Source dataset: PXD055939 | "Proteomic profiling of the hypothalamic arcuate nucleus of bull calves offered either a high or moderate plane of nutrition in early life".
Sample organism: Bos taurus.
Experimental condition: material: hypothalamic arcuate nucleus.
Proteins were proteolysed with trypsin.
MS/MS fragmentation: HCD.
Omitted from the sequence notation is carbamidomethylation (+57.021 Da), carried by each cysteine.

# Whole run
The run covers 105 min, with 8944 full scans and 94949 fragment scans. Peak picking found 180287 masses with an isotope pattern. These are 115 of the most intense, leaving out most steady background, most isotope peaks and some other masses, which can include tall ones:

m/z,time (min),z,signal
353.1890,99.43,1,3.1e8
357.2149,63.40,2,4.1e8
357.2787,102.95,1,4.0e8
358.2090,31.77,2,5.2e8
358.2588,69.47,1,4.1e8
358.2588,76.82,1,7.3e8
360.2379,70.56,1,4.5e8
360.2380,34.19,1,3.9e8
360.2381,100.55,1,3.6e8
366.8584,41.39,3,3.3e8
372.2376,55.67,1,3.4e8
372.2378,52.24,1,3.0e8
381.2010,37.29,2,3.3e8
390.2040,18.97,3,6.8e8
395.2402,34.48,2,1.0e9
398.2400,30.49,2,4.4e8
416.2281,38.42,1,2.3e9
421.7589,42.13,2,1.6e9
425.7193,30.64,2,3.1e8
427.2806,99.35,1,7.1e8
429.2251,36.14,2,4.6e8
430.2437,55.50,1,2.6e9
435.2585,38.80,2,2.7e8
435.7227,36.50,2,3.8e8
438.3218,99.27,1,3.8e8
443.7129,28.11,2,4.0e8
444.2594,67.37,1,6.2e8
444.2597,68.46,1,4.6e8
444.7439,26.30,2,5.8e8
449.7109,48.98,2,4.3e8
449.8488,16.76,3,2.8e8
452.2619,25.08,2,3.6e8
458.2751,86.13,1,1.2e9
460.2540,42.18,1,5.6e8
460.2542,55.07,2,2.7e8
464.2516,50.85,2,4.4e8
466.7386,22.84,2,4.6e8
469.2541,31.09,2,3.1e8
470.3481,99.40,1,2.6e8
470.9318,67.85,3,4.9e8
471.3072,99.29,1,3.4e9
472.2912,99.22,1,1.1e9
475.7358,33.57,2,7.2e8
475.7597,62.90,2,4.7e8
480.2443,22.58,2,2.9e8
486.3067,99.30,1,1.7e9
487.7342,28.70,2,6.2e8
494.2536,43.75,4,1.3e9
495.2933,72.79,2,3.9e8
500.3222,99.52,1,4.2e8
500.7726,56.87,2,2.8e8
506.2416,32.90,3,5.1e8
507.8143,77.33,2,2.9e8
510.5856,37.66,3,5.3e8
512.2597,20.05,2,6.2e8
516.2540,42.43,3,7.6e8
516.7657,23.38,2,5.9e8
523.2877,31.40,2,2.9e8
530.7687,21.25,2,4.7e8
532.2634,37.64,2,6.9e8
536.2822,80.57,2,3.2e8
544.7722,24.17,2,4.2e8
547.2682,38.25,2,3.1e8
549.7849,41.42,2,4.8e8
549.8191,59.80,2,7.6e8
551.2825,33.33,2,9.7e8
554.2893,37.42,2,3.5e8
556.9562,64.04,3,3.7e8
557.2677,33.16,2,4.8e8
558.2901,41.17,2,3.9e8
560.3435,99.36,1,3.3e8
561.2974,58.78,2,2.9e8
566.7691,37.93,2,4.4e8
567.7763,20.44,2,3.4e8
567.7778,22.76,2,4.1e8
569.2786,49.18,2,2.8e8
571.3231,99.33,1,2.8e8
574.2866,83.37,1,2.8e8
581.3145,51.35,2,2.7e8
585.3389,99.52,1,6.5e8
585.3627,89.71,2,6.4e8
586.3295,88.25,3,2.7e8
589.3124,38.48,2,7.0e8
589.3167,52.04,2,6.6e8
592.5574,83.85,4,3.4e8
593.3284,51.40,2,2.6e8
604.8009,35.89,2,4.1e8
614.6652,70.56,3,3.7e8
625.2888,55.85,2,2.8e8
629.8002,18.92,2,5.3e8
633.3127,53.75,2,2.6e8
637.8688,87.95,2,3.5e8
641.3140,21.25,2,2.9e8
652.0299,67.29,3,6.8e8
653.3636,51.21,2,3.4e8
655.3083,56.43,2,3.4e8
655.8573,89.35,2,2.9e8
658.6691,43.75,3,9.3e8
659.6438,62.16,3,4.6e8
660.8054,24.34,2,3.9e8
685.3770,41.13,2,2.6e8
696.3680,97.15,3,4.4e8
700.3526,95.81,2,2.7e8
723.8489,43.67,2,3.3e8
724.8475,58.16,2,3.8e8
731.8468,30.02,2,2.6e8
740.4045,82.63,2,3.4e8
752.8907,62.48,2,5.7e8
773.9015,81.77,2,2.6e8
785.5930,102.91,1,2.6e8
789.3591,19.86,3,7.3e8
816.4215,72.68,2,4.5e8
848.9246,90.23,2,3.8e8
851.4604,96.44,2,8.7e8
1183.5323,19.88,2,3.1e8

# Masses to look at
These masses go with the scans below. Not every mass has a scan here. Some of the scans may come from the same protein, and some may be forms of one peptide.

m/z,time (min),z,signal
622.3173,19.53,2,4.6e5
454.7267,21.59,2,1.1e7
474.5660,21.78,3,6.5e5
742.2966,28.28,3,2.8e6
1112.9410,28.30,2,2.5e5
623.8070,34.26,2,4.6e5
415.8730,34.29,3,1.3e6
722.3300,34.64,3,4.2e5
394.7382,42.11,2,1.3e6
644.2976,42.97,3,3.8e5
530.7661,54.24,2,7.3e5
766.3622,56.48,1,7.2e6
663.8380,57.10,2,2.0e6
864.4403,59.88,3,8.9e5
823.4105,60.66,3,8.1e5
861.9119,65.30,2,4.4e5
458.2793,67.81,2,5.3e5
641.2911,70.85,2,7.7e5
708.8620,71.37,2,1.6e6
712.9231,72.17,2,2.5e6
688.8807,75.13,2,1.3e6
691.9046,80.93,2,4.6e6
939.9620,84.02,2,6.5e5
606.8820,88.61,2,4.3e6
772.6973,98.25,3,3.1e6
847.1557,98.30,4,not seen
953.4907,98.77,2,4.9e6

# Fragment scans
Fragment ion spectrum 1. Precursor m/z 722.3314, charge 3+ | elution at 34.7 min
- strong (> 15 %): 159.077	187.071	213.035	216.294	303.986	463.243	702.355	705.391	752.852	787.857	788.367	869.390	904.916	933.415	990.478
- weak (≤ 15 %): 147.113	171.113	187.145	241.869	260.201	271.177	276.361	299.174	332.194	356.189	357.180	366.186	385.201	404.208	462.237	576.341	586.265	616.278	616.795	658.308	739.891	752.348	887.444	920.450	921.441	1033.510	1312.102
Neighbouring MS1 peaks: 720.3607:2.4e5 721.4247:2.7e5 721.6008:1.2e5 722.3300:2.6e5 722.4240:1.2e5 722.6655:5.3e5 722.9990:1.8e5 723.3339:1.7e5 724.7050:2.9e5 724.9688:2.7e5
Leading candidate: DALGAYASRDEEGQGPESGQK [90%]
Source protein: Tankyrase 1 binding protein 1 (TNKS1BP1, A0A3Q1N4H7)
Fragment matches: y1 at 147.113, a2 at 159.077, b2 at 187.071, y3 at 332.194, b4 at 357.180, y7 at 702.355, y14^2+ at 752.348, y14^2+ isotope at 752.852, y15^2+ at 787.857, y16^2+ at 869.390, b9-H2O at 887.444, y17^2+ at 904.916, y18^2+ at 933.415

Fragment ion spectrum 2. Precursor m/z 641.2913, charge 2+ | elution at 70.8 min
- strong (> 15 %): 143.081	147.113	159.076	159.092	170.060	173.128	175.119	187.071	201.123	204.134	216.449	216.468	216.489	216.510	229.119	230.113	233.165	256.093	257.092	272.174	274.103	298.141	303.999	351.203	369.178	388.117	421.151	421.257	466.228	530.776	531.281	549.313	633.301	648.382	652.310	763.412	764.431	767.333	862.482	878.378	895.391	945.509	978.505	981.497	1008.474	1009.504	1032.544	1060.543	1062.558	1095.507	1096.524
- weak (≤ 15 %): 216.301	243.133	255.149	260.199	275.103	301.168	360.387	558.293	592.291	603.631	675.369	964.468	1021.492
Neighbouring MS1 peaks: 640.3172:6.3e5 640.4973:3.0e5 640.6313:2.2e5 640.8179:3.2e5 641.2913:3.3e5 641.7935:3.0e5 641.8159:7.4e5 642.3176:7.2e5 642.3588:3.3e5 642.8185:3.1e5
Leading candidate: DASLQDWDFGK [99%]
Source protein: Tankyrase 1 binding protein 1 (TNKS1BP1, A0A3Q1N4H7)
Fragment matches: y1 at 147.113, a2 at 159.076, W immonium at 159.092, b2 at 187.071, y2 at 204.134, b3-H2O at 256.093, b3 at 274.103, y3 at 351.203, b4-H2O at 369.178, y4 at 466.228, y5 at 652.310, y6 at 767.333, y7 at 895.391, y8 at 1008.474, y9 at 1095.507

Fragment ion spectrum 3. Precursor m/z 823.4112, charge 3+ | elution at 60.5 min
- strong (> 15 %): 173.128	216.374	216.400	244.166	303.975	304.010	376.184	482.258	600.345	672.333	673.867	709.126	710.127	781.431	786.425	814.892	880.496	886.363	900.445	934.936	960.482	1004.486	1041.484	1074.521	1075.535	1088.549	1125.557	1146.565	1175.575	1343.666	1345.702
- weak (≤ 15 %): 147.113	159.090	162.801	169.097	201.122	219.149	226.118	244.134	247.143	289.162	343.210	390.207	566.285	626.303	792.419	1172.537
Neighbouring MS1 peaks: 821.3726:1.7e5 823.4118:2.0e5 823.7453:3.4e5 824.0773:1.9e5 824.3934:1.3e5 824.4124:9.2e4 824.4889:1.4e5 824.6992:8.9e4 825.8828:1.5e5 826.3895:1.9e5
Leading candidate: IVSAGEQQSPQPASGASSWPITGGR [90%]
Source protein: LLGL scribble cell polarity complex component 1 (LLGL1, E1BMF9)
Fragment matches: W immonium at 159.090, y3 at 289.162, y4 at 390.207, y6 at 600.345, y14^2+ at 672.333, y7 at 786.425, b9 at 900.445, y9 at 960.482, y11 at 1088.549, b11 at 1125.557, y12 at 1175.575, y14 at 1343.666

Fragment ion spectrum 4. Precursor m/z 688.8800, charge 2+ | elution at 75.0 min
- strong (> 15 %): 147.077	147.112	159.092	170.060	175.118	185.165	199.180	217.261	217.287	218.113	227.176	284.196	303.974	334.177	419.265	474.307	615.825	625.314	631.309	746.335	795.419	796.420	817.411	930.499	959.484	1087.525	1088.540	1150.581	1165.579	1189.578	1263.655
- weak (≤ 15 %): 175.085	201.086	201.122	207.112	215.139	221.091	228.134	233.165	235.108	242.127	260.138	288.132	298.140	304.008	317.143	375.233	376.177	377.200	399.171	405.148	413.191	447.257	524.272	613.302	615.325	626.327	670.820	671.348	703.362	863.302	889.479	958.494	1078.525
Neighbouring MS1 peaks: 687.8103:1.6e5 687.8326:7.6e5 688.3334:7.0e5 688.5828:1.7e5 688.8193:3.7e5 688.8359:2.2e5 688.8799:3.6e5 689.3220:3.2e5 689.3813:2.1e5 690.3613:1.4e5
Leading candidate: ILGYLNNDVLSR [99%]
Source protein: Transporter (SLC6A17, F1N1Q2)
Fragment matches: y1 at 175.118, a2 at 199.180, b2 at 227.176, b3 at 284.196, internal LGY at 334.177, y3 at 375.233, a4 at 419.265, b4 at 447.257, y4 at 474.307, y6 at 703.362, y7 at 817.411, y8 at 930.499, y10 at 1150.581, y11 at 1263.655
Likely interfering peptide: WTEYGLTFTEK (2+), giving y1 at 147.112, b2 at 288.132, y3 at 377.200, y4 at 524.272, y5 at 625.314, y7 at 795.419, y9 at 1087.525

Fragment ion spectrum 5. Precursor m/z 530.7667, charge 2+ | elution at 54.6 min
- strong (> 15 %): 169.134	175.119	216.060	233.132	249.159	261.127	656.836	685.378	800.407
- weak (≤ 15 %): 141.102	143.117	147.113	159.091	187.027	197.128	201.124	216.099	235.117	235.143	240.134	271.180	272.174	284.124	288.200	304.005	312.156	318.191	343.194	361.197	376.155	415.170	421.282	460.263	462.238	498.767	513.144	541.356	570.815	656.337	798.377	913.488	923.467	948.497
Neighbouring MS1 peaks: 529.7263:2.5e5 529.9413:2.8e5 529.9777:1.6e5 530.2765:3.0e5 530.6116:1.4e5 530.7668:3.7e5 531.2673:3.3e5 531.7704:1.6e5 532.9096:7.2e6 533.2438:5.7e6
Leading candidate: M[Oxidation]LDPQVWR [99%]
Source protein: Transporter (SLC6A17, F1N1Q2)
Fragment matches: W immonium at 159.091, y1 at 175.119, b2-CH4SO at 197.128, a2 at 233.132, b2 at 261.127, b3-CH4SO at 312.156, y5^2+ at 343.194, y2 at 361.197, b3 at 376.155, y3 at 460.263, precursor-CH4SO^2+ at 498.767, y5 at 685.378, y6 at 800.407, y7 at 913.488

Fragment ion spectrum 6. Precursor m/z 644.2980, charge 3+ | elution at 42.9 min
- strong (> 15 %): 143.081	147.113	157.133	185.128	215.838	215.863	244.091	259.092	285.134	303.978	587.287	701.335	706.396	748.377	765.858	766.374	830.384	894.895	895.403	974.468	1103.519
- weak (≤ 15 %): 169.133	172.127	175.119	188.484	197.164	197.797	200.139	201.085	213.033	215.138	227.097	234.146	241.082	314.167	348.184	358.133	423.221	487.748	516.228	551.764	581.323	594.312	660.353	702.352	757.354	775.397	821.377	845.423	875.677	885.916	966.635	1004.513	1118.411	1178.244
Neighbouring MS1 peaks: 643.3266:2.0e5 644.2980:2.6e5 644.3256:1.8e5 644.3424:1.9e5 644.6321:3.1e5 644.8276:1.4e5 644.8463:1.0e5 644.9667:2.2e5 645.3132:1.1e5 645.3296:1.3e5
Leading candidate: AAEEELDAEDRPAWNSK [99%]
Source protein: Transporter (SLC6A17, F1N1Q2)
Fragment matches: b2 at 143.081, y1 at 147.113, y2 at 234.146, y3 at 348.184, y9^2+ at 551.764, y10^2+ at 587.287, y12^2+ at 701.335, y6 at 702.352, y13-NH3^2+ at 757.354, y13^2+ at 765.858, y14-H2O^2+ at 821.377, y14^2+ at 830.384, y15-H2O^2+ at 885.916, y15^2+ at 894.895, y15^2+ isotope at 895.403

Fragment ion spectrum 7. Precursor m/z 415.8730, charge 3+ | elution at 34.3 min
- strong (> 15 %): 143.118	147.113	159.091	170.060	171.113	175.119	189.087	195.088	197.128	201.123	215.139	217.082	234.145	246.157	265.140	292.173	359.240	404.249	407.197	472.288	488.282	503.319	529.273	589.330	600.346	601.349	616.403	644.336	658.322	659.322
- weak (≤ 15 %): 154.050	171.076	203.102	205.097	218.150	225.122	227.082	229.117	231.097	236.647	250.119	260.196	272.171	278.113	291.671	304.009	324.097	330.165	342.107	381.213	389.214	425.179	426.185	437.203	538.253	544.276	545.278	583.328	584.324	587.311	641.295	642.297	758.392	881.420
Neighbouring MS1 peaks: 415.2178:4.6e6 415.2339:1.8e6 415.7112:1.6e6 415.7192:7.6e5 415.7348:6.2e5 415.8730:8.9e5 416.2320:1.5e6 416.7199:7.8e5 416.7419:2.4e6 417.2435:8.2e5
Leading candidate: GIGHFCQEVAK [90%]
Source protein: L-serine deaminase (SDSL, A5PKH5)
Fragment matches: a2 at 143.118, y1 at 147.113, b2 at 171.113, y2-NH3 at 201.123, y2 at 218.150, y9^2+ at 538.253, y7 at 881.420

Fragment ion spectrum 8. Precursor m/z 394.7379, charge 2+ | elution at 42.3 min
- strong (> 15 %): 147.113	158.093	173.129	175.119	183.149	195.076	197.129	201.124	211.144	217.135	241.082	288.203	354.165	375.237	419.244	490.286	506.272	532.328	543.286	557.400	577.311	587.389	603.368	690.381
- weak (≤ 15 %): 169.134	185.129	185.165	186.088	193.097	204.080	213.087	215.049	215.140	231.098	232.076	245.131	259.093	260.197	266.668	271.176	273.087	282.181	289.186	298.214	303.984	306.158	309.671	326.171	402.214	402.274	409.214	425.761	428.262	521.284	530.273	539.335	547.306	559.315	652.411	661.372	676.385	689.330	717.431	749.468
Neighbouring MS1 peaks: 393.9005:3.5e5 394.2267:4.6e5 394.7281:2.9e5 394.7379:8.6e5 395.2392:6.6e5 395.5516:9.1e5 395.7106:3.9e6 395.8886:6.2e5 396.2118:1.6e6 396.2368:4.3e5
Leading candidate: ACAILIK [90%]
Source protein: LLGL scribble cell polarity complex component 1 (LLGL1, E1BMF9)
Fragment matches: y1 at 147.113, a2 at 204.080, b2 at 232.076, y2 at 260.197, y5 at 557.400, y6 at 717.431

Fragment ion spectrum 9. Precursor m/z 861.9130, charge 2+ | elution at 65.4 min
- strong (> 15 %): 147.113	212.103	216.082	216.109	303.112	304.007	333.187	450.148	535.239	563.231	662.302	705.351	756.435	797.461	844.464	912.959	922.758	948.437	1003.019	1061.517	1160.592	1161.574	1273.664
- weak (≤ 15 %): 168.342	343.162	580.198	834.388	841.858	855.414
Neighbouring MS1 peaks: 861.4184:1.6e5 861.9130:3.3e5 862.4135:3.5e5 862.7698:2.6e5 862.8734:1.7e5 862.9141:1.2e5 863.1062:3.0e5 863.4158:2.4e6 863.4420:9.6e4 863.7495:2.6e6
Leading candidate: NMGM[Oxidation]IVINEGSLDGTR [95%]
Source protein: Probable phospholipid-transporting ATPase IA (ATP8A1, Q29449)
Fragment matches: b3 at 303.112, y3 at 333.187, b4 at 450.148, a5 at 535.239, b5 at 563.231, b6 at 662.302, y7 at 705.351, y8 at 834.388, y9 at 948.437, y10 at 1061.517, y11 at 1160.592, y12 at 1273.664

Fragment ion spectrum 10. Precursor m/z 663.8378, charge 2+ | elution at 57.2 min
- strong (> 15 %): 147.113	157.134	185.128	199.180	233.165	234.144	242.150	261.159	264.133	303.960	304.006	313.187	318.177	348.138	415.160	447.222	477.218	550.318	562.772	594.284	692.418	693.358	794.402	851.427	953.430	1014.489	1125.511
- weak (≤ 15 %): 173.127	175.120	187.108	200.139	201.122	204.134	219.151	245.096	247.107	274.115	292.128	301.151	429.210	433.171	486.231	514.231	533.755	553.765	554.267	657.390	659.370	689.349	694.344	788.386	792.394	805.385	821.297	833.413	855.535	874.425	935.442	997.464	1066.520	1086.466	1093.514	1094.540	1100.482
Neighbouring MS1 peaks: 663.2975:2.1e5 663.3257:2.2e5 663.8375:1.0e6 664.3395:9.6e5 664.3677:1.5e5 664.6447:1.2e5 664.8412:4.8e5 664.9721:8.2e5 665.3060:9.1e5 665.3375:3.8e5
Leading candidate: ALQYGTVFENGK [99%]
Source protein: a variant or close relative of Probable phospholipid-transporting ATPase IA (ATP8A1, Q29449)
Fragment matches: y1 at 147.113, a2 at 157.134, internal TV-CO at 173.127, b2 at 185.128, y2-NH3 at 187.108, internal TV at 201.122, y2 at 204.134, internal LQ at 242.150, internal QY-CO at 264.133, internal QY at 292.128, y3-NH3 at 301.151, b3 at 313.187, y3 at 318.177, y4-H2O at 429.210, y4 at 447.222, y10-H2O^2+ at 562.772, y5 at 594.284, y6 at 693.358, y7 at 794.402, y8-H2O at 833.413, y8 at 851.427, y9-NH3 at 997.464, y9 at 1014.489, y10-NH3 at 1125.511

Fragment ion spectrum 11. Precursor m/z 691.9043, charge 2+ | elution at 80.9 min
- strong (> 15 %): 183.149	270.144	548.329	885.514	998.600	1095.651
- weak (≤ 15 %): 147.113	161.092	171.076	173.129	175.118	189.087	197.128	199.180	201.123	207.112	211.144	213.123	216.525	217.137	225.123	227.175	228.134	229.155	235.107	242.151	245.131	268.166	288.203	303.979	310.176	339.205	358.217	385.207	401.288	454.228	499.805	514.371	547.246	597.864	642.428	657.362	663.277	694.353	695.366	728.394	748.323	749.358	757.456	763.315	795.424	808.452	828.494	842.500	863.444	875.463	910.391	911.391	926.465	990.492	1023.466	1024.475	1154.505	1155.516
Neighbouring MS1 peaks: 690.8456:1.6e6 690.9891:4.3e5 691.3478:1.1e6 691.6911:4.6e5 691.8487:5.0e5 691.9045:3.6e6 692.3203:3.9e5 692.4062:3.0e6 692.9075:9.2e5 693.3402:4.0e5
Leading candidate: STVPLGADQILLR [99%]
Source protein: Probable phospholipid-transporting ATPase IA (ATP8A1, Q29449)
Fragment matches: a2 at 161.092, b2-H2O at 171.076, internal TV-CO at 173.129, y1 at 175.118, internal PL-CO at 183.149, b2 at 189.087, internal VP at 197.128, internal IL-CO at 199.180, internal TV at 201.123, internal PL at 211.144, internal IL at 227.175, internal QI at 242.151, internal PLG at 268.166, b3-H2O at 270.144, y2 at 288.203, internal PLGA at 339.205, b4 at 385.207, y3 at 401.288, internal PLGAD at 454.228, y9^2+ at 499.805, y4 at 514.371, y10^2+ at 548.329, y11^2+ at 597.864, y5 at 642.428, y6 at 757.456, y7 at 828.494, y8 at 885.514, y9 at 998.600, y10 at 1095.651

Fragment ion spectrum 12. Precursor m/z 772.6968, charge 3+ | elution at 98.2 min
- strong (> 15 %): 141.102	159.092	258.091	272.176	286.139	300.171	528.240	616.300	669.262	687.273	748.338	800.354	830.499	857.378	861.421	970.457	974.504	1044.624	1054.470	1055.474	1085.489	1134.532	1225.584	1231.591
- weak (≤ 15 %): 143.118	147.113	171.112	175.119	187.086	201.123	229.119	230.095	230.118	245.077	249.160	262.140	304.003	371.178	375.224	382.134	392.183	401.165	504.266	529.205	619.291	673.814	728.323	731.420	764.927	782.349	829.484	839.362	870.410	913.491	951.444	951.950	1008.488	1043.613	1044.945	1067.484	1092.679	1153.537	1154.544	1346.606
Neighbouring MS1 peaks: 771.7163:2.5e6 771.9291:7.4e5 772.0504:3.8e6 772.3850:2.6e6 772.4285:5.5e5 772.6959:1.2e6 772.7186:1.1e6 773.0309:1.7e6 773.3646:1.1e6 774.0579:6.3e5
Leading candidate: EDHFSALGLDPCLLEDELDK [99%]
Source protein: Transporter (SLC6A17, F1N1Q2)
Fragment matches: internal LG-CO at 143.118, y1 at 147.113, internal LG at 171.112, internal LD-CO at 201.123, internal LD at 229.119, internal PC-CO at 230.095, b2 at 245.077, internal PC at 258.091, y2 at 262.140, internal GLD at 286.139, y3 at 375.224, b3 at 382.134, y4 at 504.266, b4 at 529.205, y10^2+ at 616.300, y5 at 619.291, b6-H2O at 669.262, y11^2+ at 673.814, b6 at 687.273, b13^2+ at 728.323, y6 at 748.338, b7-H2O at 782.349, b7 at 800.354, b8-H2O at 839.362, b8 at 857.378, y7 at 861.421, b9 at 970.457, y8 at 974.504, b10-H2O at 1067.484, b10 at 1085.489, y9 at 1134.532, y10 at 1231.591, y11 at 1346.606

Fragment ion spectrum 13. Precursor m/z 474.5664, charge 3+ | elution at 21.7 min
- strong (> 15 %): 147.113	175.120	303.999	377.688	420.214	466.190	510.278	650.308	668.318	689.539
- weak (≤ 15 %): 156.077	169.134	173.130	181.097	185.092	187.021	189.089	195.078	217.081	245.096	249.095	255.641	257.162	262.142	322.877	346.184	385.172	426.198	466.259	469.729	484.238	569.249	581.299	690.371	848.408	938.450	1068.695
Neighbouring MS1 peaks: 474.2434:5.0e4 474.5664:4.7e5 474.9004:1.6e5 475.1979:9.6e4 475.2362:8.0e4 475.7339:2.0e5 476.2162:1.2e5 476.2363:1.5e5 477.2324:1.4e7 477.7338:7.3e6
Leading candidate: VPSEAPSPM[Oxidation]PTHR [90%]
Source protein: Transporter (SLC6A17, F1N1Q2)
Fragment matches: a2 at 169.134, y1 at 175.120, internal PS at 185.092, internal SE at 217.081, internal PM[Oxidation] at 245.096, y4^2+ at 255.641, y6^2+ at 377.688, internal PSEA at 385.172, y8^2+ at 469.729, b5 at 484.238, y4 at 510.278, b6 at 581.299, b7-H2O at 650.308, b7 at 668.318, y6-CH4SO at 690.371, b9-CH4SO at 848.408, y8 at 938.450

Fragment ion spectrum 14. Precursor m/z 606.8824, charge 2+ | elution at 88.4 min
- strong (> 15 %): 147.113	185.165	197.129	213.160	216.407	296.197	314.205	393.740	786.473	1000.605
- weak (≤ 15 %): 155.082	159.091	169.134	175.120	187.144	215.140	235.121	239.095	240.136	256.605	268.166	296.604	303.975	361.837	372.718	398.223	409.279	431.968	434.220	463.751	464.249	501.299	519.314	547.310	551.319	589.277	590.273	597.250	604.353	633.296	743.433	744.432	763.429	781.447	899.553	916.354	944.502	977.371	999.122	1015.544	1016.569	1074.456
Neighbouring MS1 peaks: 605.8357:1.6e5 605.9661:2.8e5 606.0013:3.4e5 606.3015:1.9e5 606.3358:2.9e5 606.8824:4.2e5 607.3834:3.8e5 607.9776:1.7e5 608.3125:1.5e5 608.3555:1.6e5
Leading candidate: LVTLPGITSLAK [90%]
Source protein: L-serine deaminase (SDSL, A5PKH5)
Fragment matches: y1 at 147.113, internal PG at 155.082, a2 at 185.165, internal TL-CO at 187.144, internal TL-H2O at 197.129, b2 at 213.160, internal TL at 215.140, internal LPG at 268.166, b3-H2O at 296.197, b3 at 314.205, y8^2+ at 393.740, b4-H2O at 409.279, y5-H2O at 501.299, y5 at 519.314, y8 at 786.473, y9 at 899.553, y10 at 1000.605

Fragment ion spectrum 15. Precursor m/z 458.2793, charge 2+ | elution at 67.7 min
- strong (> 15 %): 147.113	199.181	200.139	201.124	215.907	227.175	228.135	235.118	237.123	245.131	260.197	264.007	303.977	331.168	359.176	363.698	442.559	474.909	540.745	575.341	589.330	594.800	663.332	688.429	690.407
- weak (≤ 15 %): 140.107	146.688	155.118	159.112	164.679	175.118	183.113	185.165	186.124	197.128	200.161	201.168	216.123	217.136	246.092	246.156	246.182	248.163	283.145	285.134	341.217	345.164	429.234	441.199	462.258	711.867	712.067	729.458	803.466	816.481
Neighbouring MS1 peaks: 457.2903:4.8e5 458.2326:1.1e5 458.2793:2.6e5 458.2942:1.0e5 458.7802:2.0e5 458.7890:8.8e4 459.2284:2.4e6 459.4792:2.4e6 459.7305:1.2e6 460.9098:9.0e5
Leading candidate: NLLISDLK [95%]
Source protein: Nucleolar protein 4 (NOL4, G3N0K6)
Fragment matches: y1 at 147.113, a2 at 200.139, b2 at 228.135, y2 at 260.197, b3 at 341.217, y4 at 462.258, y5 at 575.341, y6 at 688.429

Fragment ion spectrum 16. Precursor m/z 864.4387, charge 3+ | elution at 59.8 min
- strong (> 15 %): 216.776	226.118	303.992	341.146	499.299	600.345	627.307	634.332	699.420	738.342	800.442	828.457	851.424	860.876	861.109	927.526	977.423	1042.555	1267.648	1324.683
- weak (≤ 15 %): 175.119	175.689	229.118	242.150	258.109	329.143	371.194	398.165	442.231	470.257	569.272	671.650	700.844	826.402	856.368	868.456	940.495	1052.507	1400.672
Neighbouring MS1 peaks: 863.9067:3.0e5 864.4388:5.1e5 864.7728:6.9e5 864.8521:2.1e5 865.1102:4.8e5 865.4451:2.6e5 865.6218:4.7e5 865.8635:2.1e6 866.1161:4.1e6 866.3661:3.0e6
Leading candidate: LQEANAQLAEQAGPQDVEVTPVQR [99%]
Source protein: LLGL scribble cell polarity complex component 1 (LLGL1, E1BMF9)
Fragment matches: y1 at 175.119, internal PQ at 226.118, internal VE at 229.118, b2 at 242.150, internal QE at 258.109, internal QEA at 329.143, internal PQD at 341.146, b3 at 371.194, internal GPQD at 398.165, b4 at 442.231, y4 at 499.299, y5 at 600.345, b6 at 627.307, y11^2+ at 634.332, y6 at 699.420, b7-NH3 at 738.342, y7 at 828.457, b8-NH3 at 851.424, b8 at 868.456, y8 at 927.526, y9 at 1042.555, b12 at 1267.648, y12 at 1324.683

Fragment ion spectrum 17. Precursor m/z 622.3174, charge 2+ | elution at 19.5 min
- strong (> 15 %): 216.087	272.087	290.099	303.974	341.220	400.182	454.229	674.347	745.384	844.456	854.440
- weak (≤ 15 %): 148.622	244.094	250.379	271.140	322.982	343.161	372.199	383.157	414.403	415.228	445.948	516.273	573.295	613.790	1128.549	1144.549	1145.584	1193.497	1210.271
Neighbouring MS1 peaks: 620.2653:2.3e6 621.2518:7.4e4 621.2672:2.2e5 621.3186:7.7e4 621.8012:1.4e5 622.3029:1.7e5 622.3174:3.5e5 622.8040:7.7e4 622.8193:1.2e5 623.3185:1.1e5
Leading candidate: VGNEVATGTGPNK [99%]
Source protein: Double-stranded RNA-binding protein Staufen homolog 2 (STAU2, A0A3Q1M011)
Fragment matches: b3 at 271.140, internal NEV at 343.161, b4-NH3 at 383.157, b4 at 400.182, y4 at 415.228, y5 at 516.273, y6 at 573.295, y7 at 674.347, y8 at 745.384, y9 at 844.456, y12 at 1144.549

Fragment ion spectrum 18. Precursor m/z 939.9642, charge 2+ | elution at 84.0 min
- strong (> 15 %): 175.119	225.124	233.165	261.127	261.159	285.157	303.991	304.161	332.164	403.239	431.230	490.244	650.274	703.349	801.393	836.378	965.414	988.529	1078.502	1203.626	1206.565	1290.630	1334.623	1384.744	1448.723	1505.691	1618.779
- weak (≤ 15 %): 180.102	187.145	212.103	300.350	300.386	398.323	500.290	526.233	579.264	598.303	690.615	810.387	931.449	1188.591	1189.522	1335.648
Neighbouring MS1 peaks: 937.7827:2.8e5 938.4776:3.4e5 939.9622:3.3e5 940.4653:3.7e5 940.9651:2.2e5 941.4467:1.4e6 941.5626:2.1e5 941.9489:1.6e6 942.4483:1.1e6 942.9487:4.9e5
Leading candidate: IFLGNQQLESVCWER [99%]
Source protein: LLGL scribble cell polarity complex component 1 (LLGL1, E1BMF9)
Fragment matches: y1 at 175.119, a2 at 233.165, b2 at 261.159, internal LGN at 285.157, y2 at 304.161, y3 at 490.244, y4 at 650.274, y6 at 836.378, precursor-NH3^2+ at 931.449, y7 at 965.414, y8 at 1078.502, y9-NH3 at 1189.522, y9 at 1206.565, y10 at 1334.623, y12 at 1505.691, y13 at 1618.779

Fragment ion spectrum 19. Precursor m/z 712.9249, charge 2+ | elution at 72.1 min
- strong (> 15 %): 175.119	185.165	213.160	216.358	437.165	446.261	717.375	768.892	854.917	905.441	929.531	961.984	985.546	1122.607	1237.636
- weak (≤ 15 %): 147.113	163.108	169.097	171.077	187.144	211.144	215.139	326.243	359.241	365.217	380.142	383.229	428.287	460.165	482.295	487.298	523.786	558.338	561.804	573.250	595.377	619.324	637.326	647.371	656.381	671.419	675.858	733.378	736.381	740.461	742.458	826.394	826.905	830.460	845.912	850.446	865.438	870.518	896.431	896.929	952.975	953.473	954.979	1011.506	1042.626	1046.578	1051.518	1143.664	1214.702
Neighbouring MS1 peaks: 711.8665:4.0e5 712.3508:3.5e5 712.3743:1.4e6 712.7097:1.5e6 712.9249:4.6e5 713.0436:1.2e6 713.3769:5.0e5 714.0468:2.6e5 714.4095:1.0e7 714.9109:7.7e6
Leading candidate: IPATIVLPEGTSVK [90%]
Source protein: L-serine deaminase (SDSL, A5PKH5)
Fragment matches: y1 at 147.113, b2 at 211.144, b4-H2O at 365.217, b4 at 383.229, b6 at 595.377, y13-H2O^2+ at 647.371, y13^2+ at 656.381, y7 at 717.375, y8 at 830.460, y9 at 929.531, y10 at 1042.626, y11 at 1143.664, y12 at 1214.702
Likely interfering peptide: IVITGDADIDHDQALAQAIR (3+), giving y1 at 175.119, b2 at 213.160, b3 at 326.243, y3 at 359.241, y4 at 487.298, y5 at 558.338, y6 at 671.419, y7 at 742.458, y8 at 870.518, y9 at 985.546, y10 at 1122.607, y11 at 1237.636

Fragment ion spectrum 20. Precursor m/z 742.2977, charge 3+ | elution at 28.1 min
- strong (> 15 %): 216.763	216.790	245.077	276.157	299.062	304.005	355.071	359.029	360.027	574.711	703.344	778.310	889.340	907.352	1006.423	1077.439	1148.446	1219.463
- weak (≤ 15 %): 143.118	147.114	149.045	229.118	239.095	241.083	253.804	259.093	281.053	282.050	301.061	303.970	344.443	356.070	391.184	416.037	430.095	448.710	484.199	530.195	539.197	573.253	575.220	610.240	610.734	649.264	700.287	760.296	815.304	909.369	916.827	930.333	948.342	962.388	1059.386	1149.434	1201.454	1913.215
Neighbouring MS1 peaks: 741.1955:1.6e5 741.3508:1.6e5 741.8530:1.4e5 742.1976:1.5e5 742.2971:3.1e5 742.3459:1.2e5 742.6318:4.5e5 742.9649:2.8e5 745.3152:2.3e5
Leading candidate: EDKEESDDEAAVEEEEDEK [99%]
Source protein: Endoplasmin (HSP90B1, Q95M18)
Fragment matches: y1 at 147.114, internal VE at 229.118, internal EE-H2O at 241.083, b2 at 245.077, internal EE at 259.093, y2 at 276.157, y3 at 391.184, b4-H2O at 484.199, b9-H2O^2+ at 530.195, b9^2+ at 539.197, b10^2+ at 574.711, b11^2+ at 610.240, y5 at 649.264, b6-H2O at 700.287, y6-H2O at 760.296, y6 at 778.310, b7-H2O at 815.304, y7-H2O at 889.340, y7 at 907.352, b8-H2O at 930.333, b8 at 948.342, y8 at 1006.423, b9-H2O at 1059.386, b11-H2O at 1201.454, b11 at 1219.463

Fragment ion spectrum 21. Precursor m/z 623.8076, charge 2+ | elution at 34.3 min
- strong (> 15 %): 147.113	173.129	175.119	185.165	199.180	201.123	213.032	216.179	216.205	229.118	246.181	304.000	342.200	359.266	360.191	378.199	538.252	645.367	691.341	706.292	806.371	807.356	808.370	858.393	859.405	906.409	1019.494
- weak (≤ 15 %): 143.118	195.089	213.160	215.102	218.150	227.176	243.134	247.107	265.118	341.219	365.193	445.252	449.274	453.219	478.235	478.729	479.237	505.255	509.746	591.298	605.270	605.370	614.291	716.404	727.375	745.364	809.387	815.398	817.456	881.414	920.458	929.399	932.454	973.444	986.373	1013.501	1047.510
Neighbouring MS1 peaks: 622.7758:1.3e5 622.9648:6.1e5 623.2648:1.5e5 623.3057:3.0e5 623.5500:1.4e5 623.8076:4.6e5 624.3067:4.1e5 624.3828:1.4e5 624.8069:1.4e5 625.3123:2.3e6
Leading candidate: GIGHFCQEVAK with an M+1 precursor [85%]
Source protein: L-serine deaminase (SDSL, A5PKH5)
Fragment matches: a2 at 143.118, y1 at 147.113, y2-NH3 at 201.123, y2 at 218.150, b4 at 365.193, y8^2+ at 509.746, y9^2+ at 538.252, precursor-H2O^2+ at 614.291, y7 at 881.414, b8 at 929.399

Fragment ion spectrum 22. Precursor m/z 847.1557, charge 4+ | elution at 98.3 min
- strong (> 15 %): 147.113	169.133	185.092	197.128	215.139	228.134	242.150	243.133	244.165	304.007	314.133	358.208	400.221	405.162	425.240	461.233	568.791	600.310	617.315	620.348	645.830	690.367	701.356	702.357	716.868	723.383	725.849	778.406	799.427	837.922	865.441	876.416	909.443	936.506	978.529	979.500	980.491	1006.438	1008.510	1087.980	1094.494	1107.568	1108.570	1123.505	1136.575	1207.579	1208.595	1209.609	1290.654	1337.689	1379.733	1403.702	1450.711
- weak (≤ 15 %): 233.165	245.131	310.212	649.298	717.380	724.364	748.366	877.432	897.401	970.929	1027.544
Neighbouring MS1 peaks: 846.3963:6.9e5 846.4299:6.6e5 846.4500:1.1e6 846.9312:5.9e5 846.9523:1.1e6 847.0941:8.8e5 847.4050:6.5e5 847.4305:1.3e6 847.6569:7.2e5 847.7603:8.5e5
Leading candidate: DAAHHGPTM[Oxidation]WAGTNSGSVFAYALEVPAAVAGGEK [90%]
Source protein: LLGL scribble cell polarity complex component 1 (LLGL1, E1BMF9)
Fragment matches: y1 at 147.113, y9^2+ at 400.221, y5 at 461.233, y15^2+ at 723.383, y9 at 799.427, b18^2+ at 897.401, b19^2+ at 970.929, b20^2+ at 1006.438, y11 at 1027.544, b21^2+ at 1087.980, b22^2+ at 1123.505
Likely interfering peptide: LFPHEVADVQPVLDMFTNQNPK (3+), giving y2 at 244.165, y3 at 358.208, y5 at 600.310, y6 at 701.356, b8 at 909.443, y9 at 1094.494, b10 at 1136.575, y10 at 1207.579, y12 at 1403.702

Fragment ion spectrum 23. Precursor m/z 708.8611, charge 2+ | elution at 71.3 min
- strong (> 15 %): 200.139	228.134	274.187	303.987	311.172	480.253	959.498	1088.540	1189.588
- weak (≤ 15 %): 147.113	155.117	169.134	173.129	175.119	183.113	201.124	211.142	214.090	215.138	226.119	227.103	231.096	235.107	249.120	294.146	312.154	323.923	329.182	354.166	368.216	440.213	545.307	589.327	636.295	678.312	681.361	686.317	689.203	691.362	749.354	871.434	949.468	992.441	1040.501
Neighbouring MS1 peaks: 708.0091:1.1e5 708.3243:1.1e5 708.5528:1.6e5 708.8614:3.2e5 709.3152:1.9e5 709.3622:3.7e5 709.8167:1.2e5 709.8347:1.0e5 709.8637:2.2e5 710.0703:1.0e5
Leading candidate: NITEPLCSLDVR [99%]
Source protein: LLGL scribble cell polarity complex component 1 (LLGL1, E1BMF9)
Fragment matches: internal SL-CO at 173.129, y1 at 175.119, internal SL-H2O at 183.113, a2 at 200.139, internal SL at 201.124, internal PL at 211.142, internal IT at 215.138, internal EP at 227.103, b2 at 228.134, internal TE at 231.096, y2 at 274.187, b3-H2O at 311.172, b3-NH3 at 312.154, b3 at 329.182, b4-H2O at 440.213, y8^2+ at 480.253, y5 at 589.327, internal PLCSLD at 686.317, y6 at 749.354, y8 at 959.498, y9 at 1088.540, y10 at 1189.588

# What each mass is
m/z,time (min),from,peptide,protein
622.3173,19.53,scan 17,VGNEVATGTGPNK,STAU2
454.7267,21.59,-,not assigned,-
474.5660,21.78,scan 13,VPSEAPSPM[Oxidation]PTHR,SLC6A17
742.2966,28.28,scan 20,EDKEESDDEAAVEEEEDEK,HSP90B1
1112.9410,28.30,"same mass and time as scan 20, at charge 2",EDKEESDDEAAVEEEEDEK,HSP90B1
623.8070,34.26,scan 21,GIGHFCQEVAK with an M+1 precursor,SDSL
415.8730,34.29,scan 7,GIGHFCQEVAK,SDSL
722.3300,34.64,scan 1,DALGAYASRDEEGQGPESGQK,TNKS1BP1
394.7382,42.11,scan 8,ACAILIK,LLGL1
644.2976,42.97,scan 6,AAEEELDAEDRPAWNSK,SLC6A17
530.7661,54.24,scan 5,M[Oxidation]LDPQVWR,SLC6A17
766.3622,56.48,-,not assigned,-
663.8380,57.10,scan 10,ALQYGTVFENGK,a variant or close relative of ATP8A1
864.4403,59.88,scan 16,LQEANAQLAEQAGPQDVEVTPVQR,LLGL1
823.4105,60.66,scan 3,IVSAGEQQSPQPASGASSWPITGGR,LLGL1
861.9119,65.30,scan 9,NMGM[Oxidation]IVINEGSLDGTR,ATP8A1
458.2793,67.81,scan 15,NLLISDLK,NOL4
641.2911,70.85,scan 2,DASLQDWDFGK,TNKS1BP1
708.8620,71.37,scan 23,NITEPLCSLDVR,LLGL1
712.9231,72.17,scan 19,IPATIVLPEGTSVK,SDSL
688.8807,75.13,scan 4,ILGYLNNDVLSR,SLC6A17
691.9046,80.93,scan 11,STVPLGADQILLR,ATP8A1
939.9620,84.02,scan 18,IFLGNQQLESVCWER,LLGL1
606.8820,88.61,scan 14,LVTLPGITSLAK,SDSL
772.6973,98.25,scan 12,EDHFSALGLDPCLLEDELDK,SLC6A17
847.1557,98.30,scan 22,DAAHHGPTM[Oxidation]WAGTNSGSVFAYALEVPAAVAGGEK,LLGL1
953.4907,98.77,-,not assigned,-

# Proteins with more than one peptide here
- Scans 1 and 2: 2 peptides of Tankyrase 1 binding protein 1 (TNKS1BP1, A0A3Q1N4H7). These scans cover residues 1002-1012 and 1014-1034 of its 1774 residues.
- Scans 3, 8, 16, 18, 22 and 23: 6 peptides of LLGL scribble cell polarity complex component 1 (LLGL1, E1BMF9). These scans cover residues 259-273, 438-462, 710-733, 760-793, 966-977 and 1082-1088 of its 1088 residues.
- Scans 4, 5, 6, 12 and 13: 5 peptides of Transporter (SLC6A17, F1N1Q2). These scans cover residues 50-66, 292-299, 374-385, 414-433 and 680-692 of its 727 residues.
- Scans 7, 14, 19 and 21: 3 peptides of L-serine deaminase (SDSL, A5PKH5). These scans cover residues 51-61, 88-101 and 216-227 of its 329 residues.
- Scans 9, 10 and 11: 3 peptides of Probable phospholipid-transporting ATPase IA (ATP8A1, Q29449) or of its close relatives.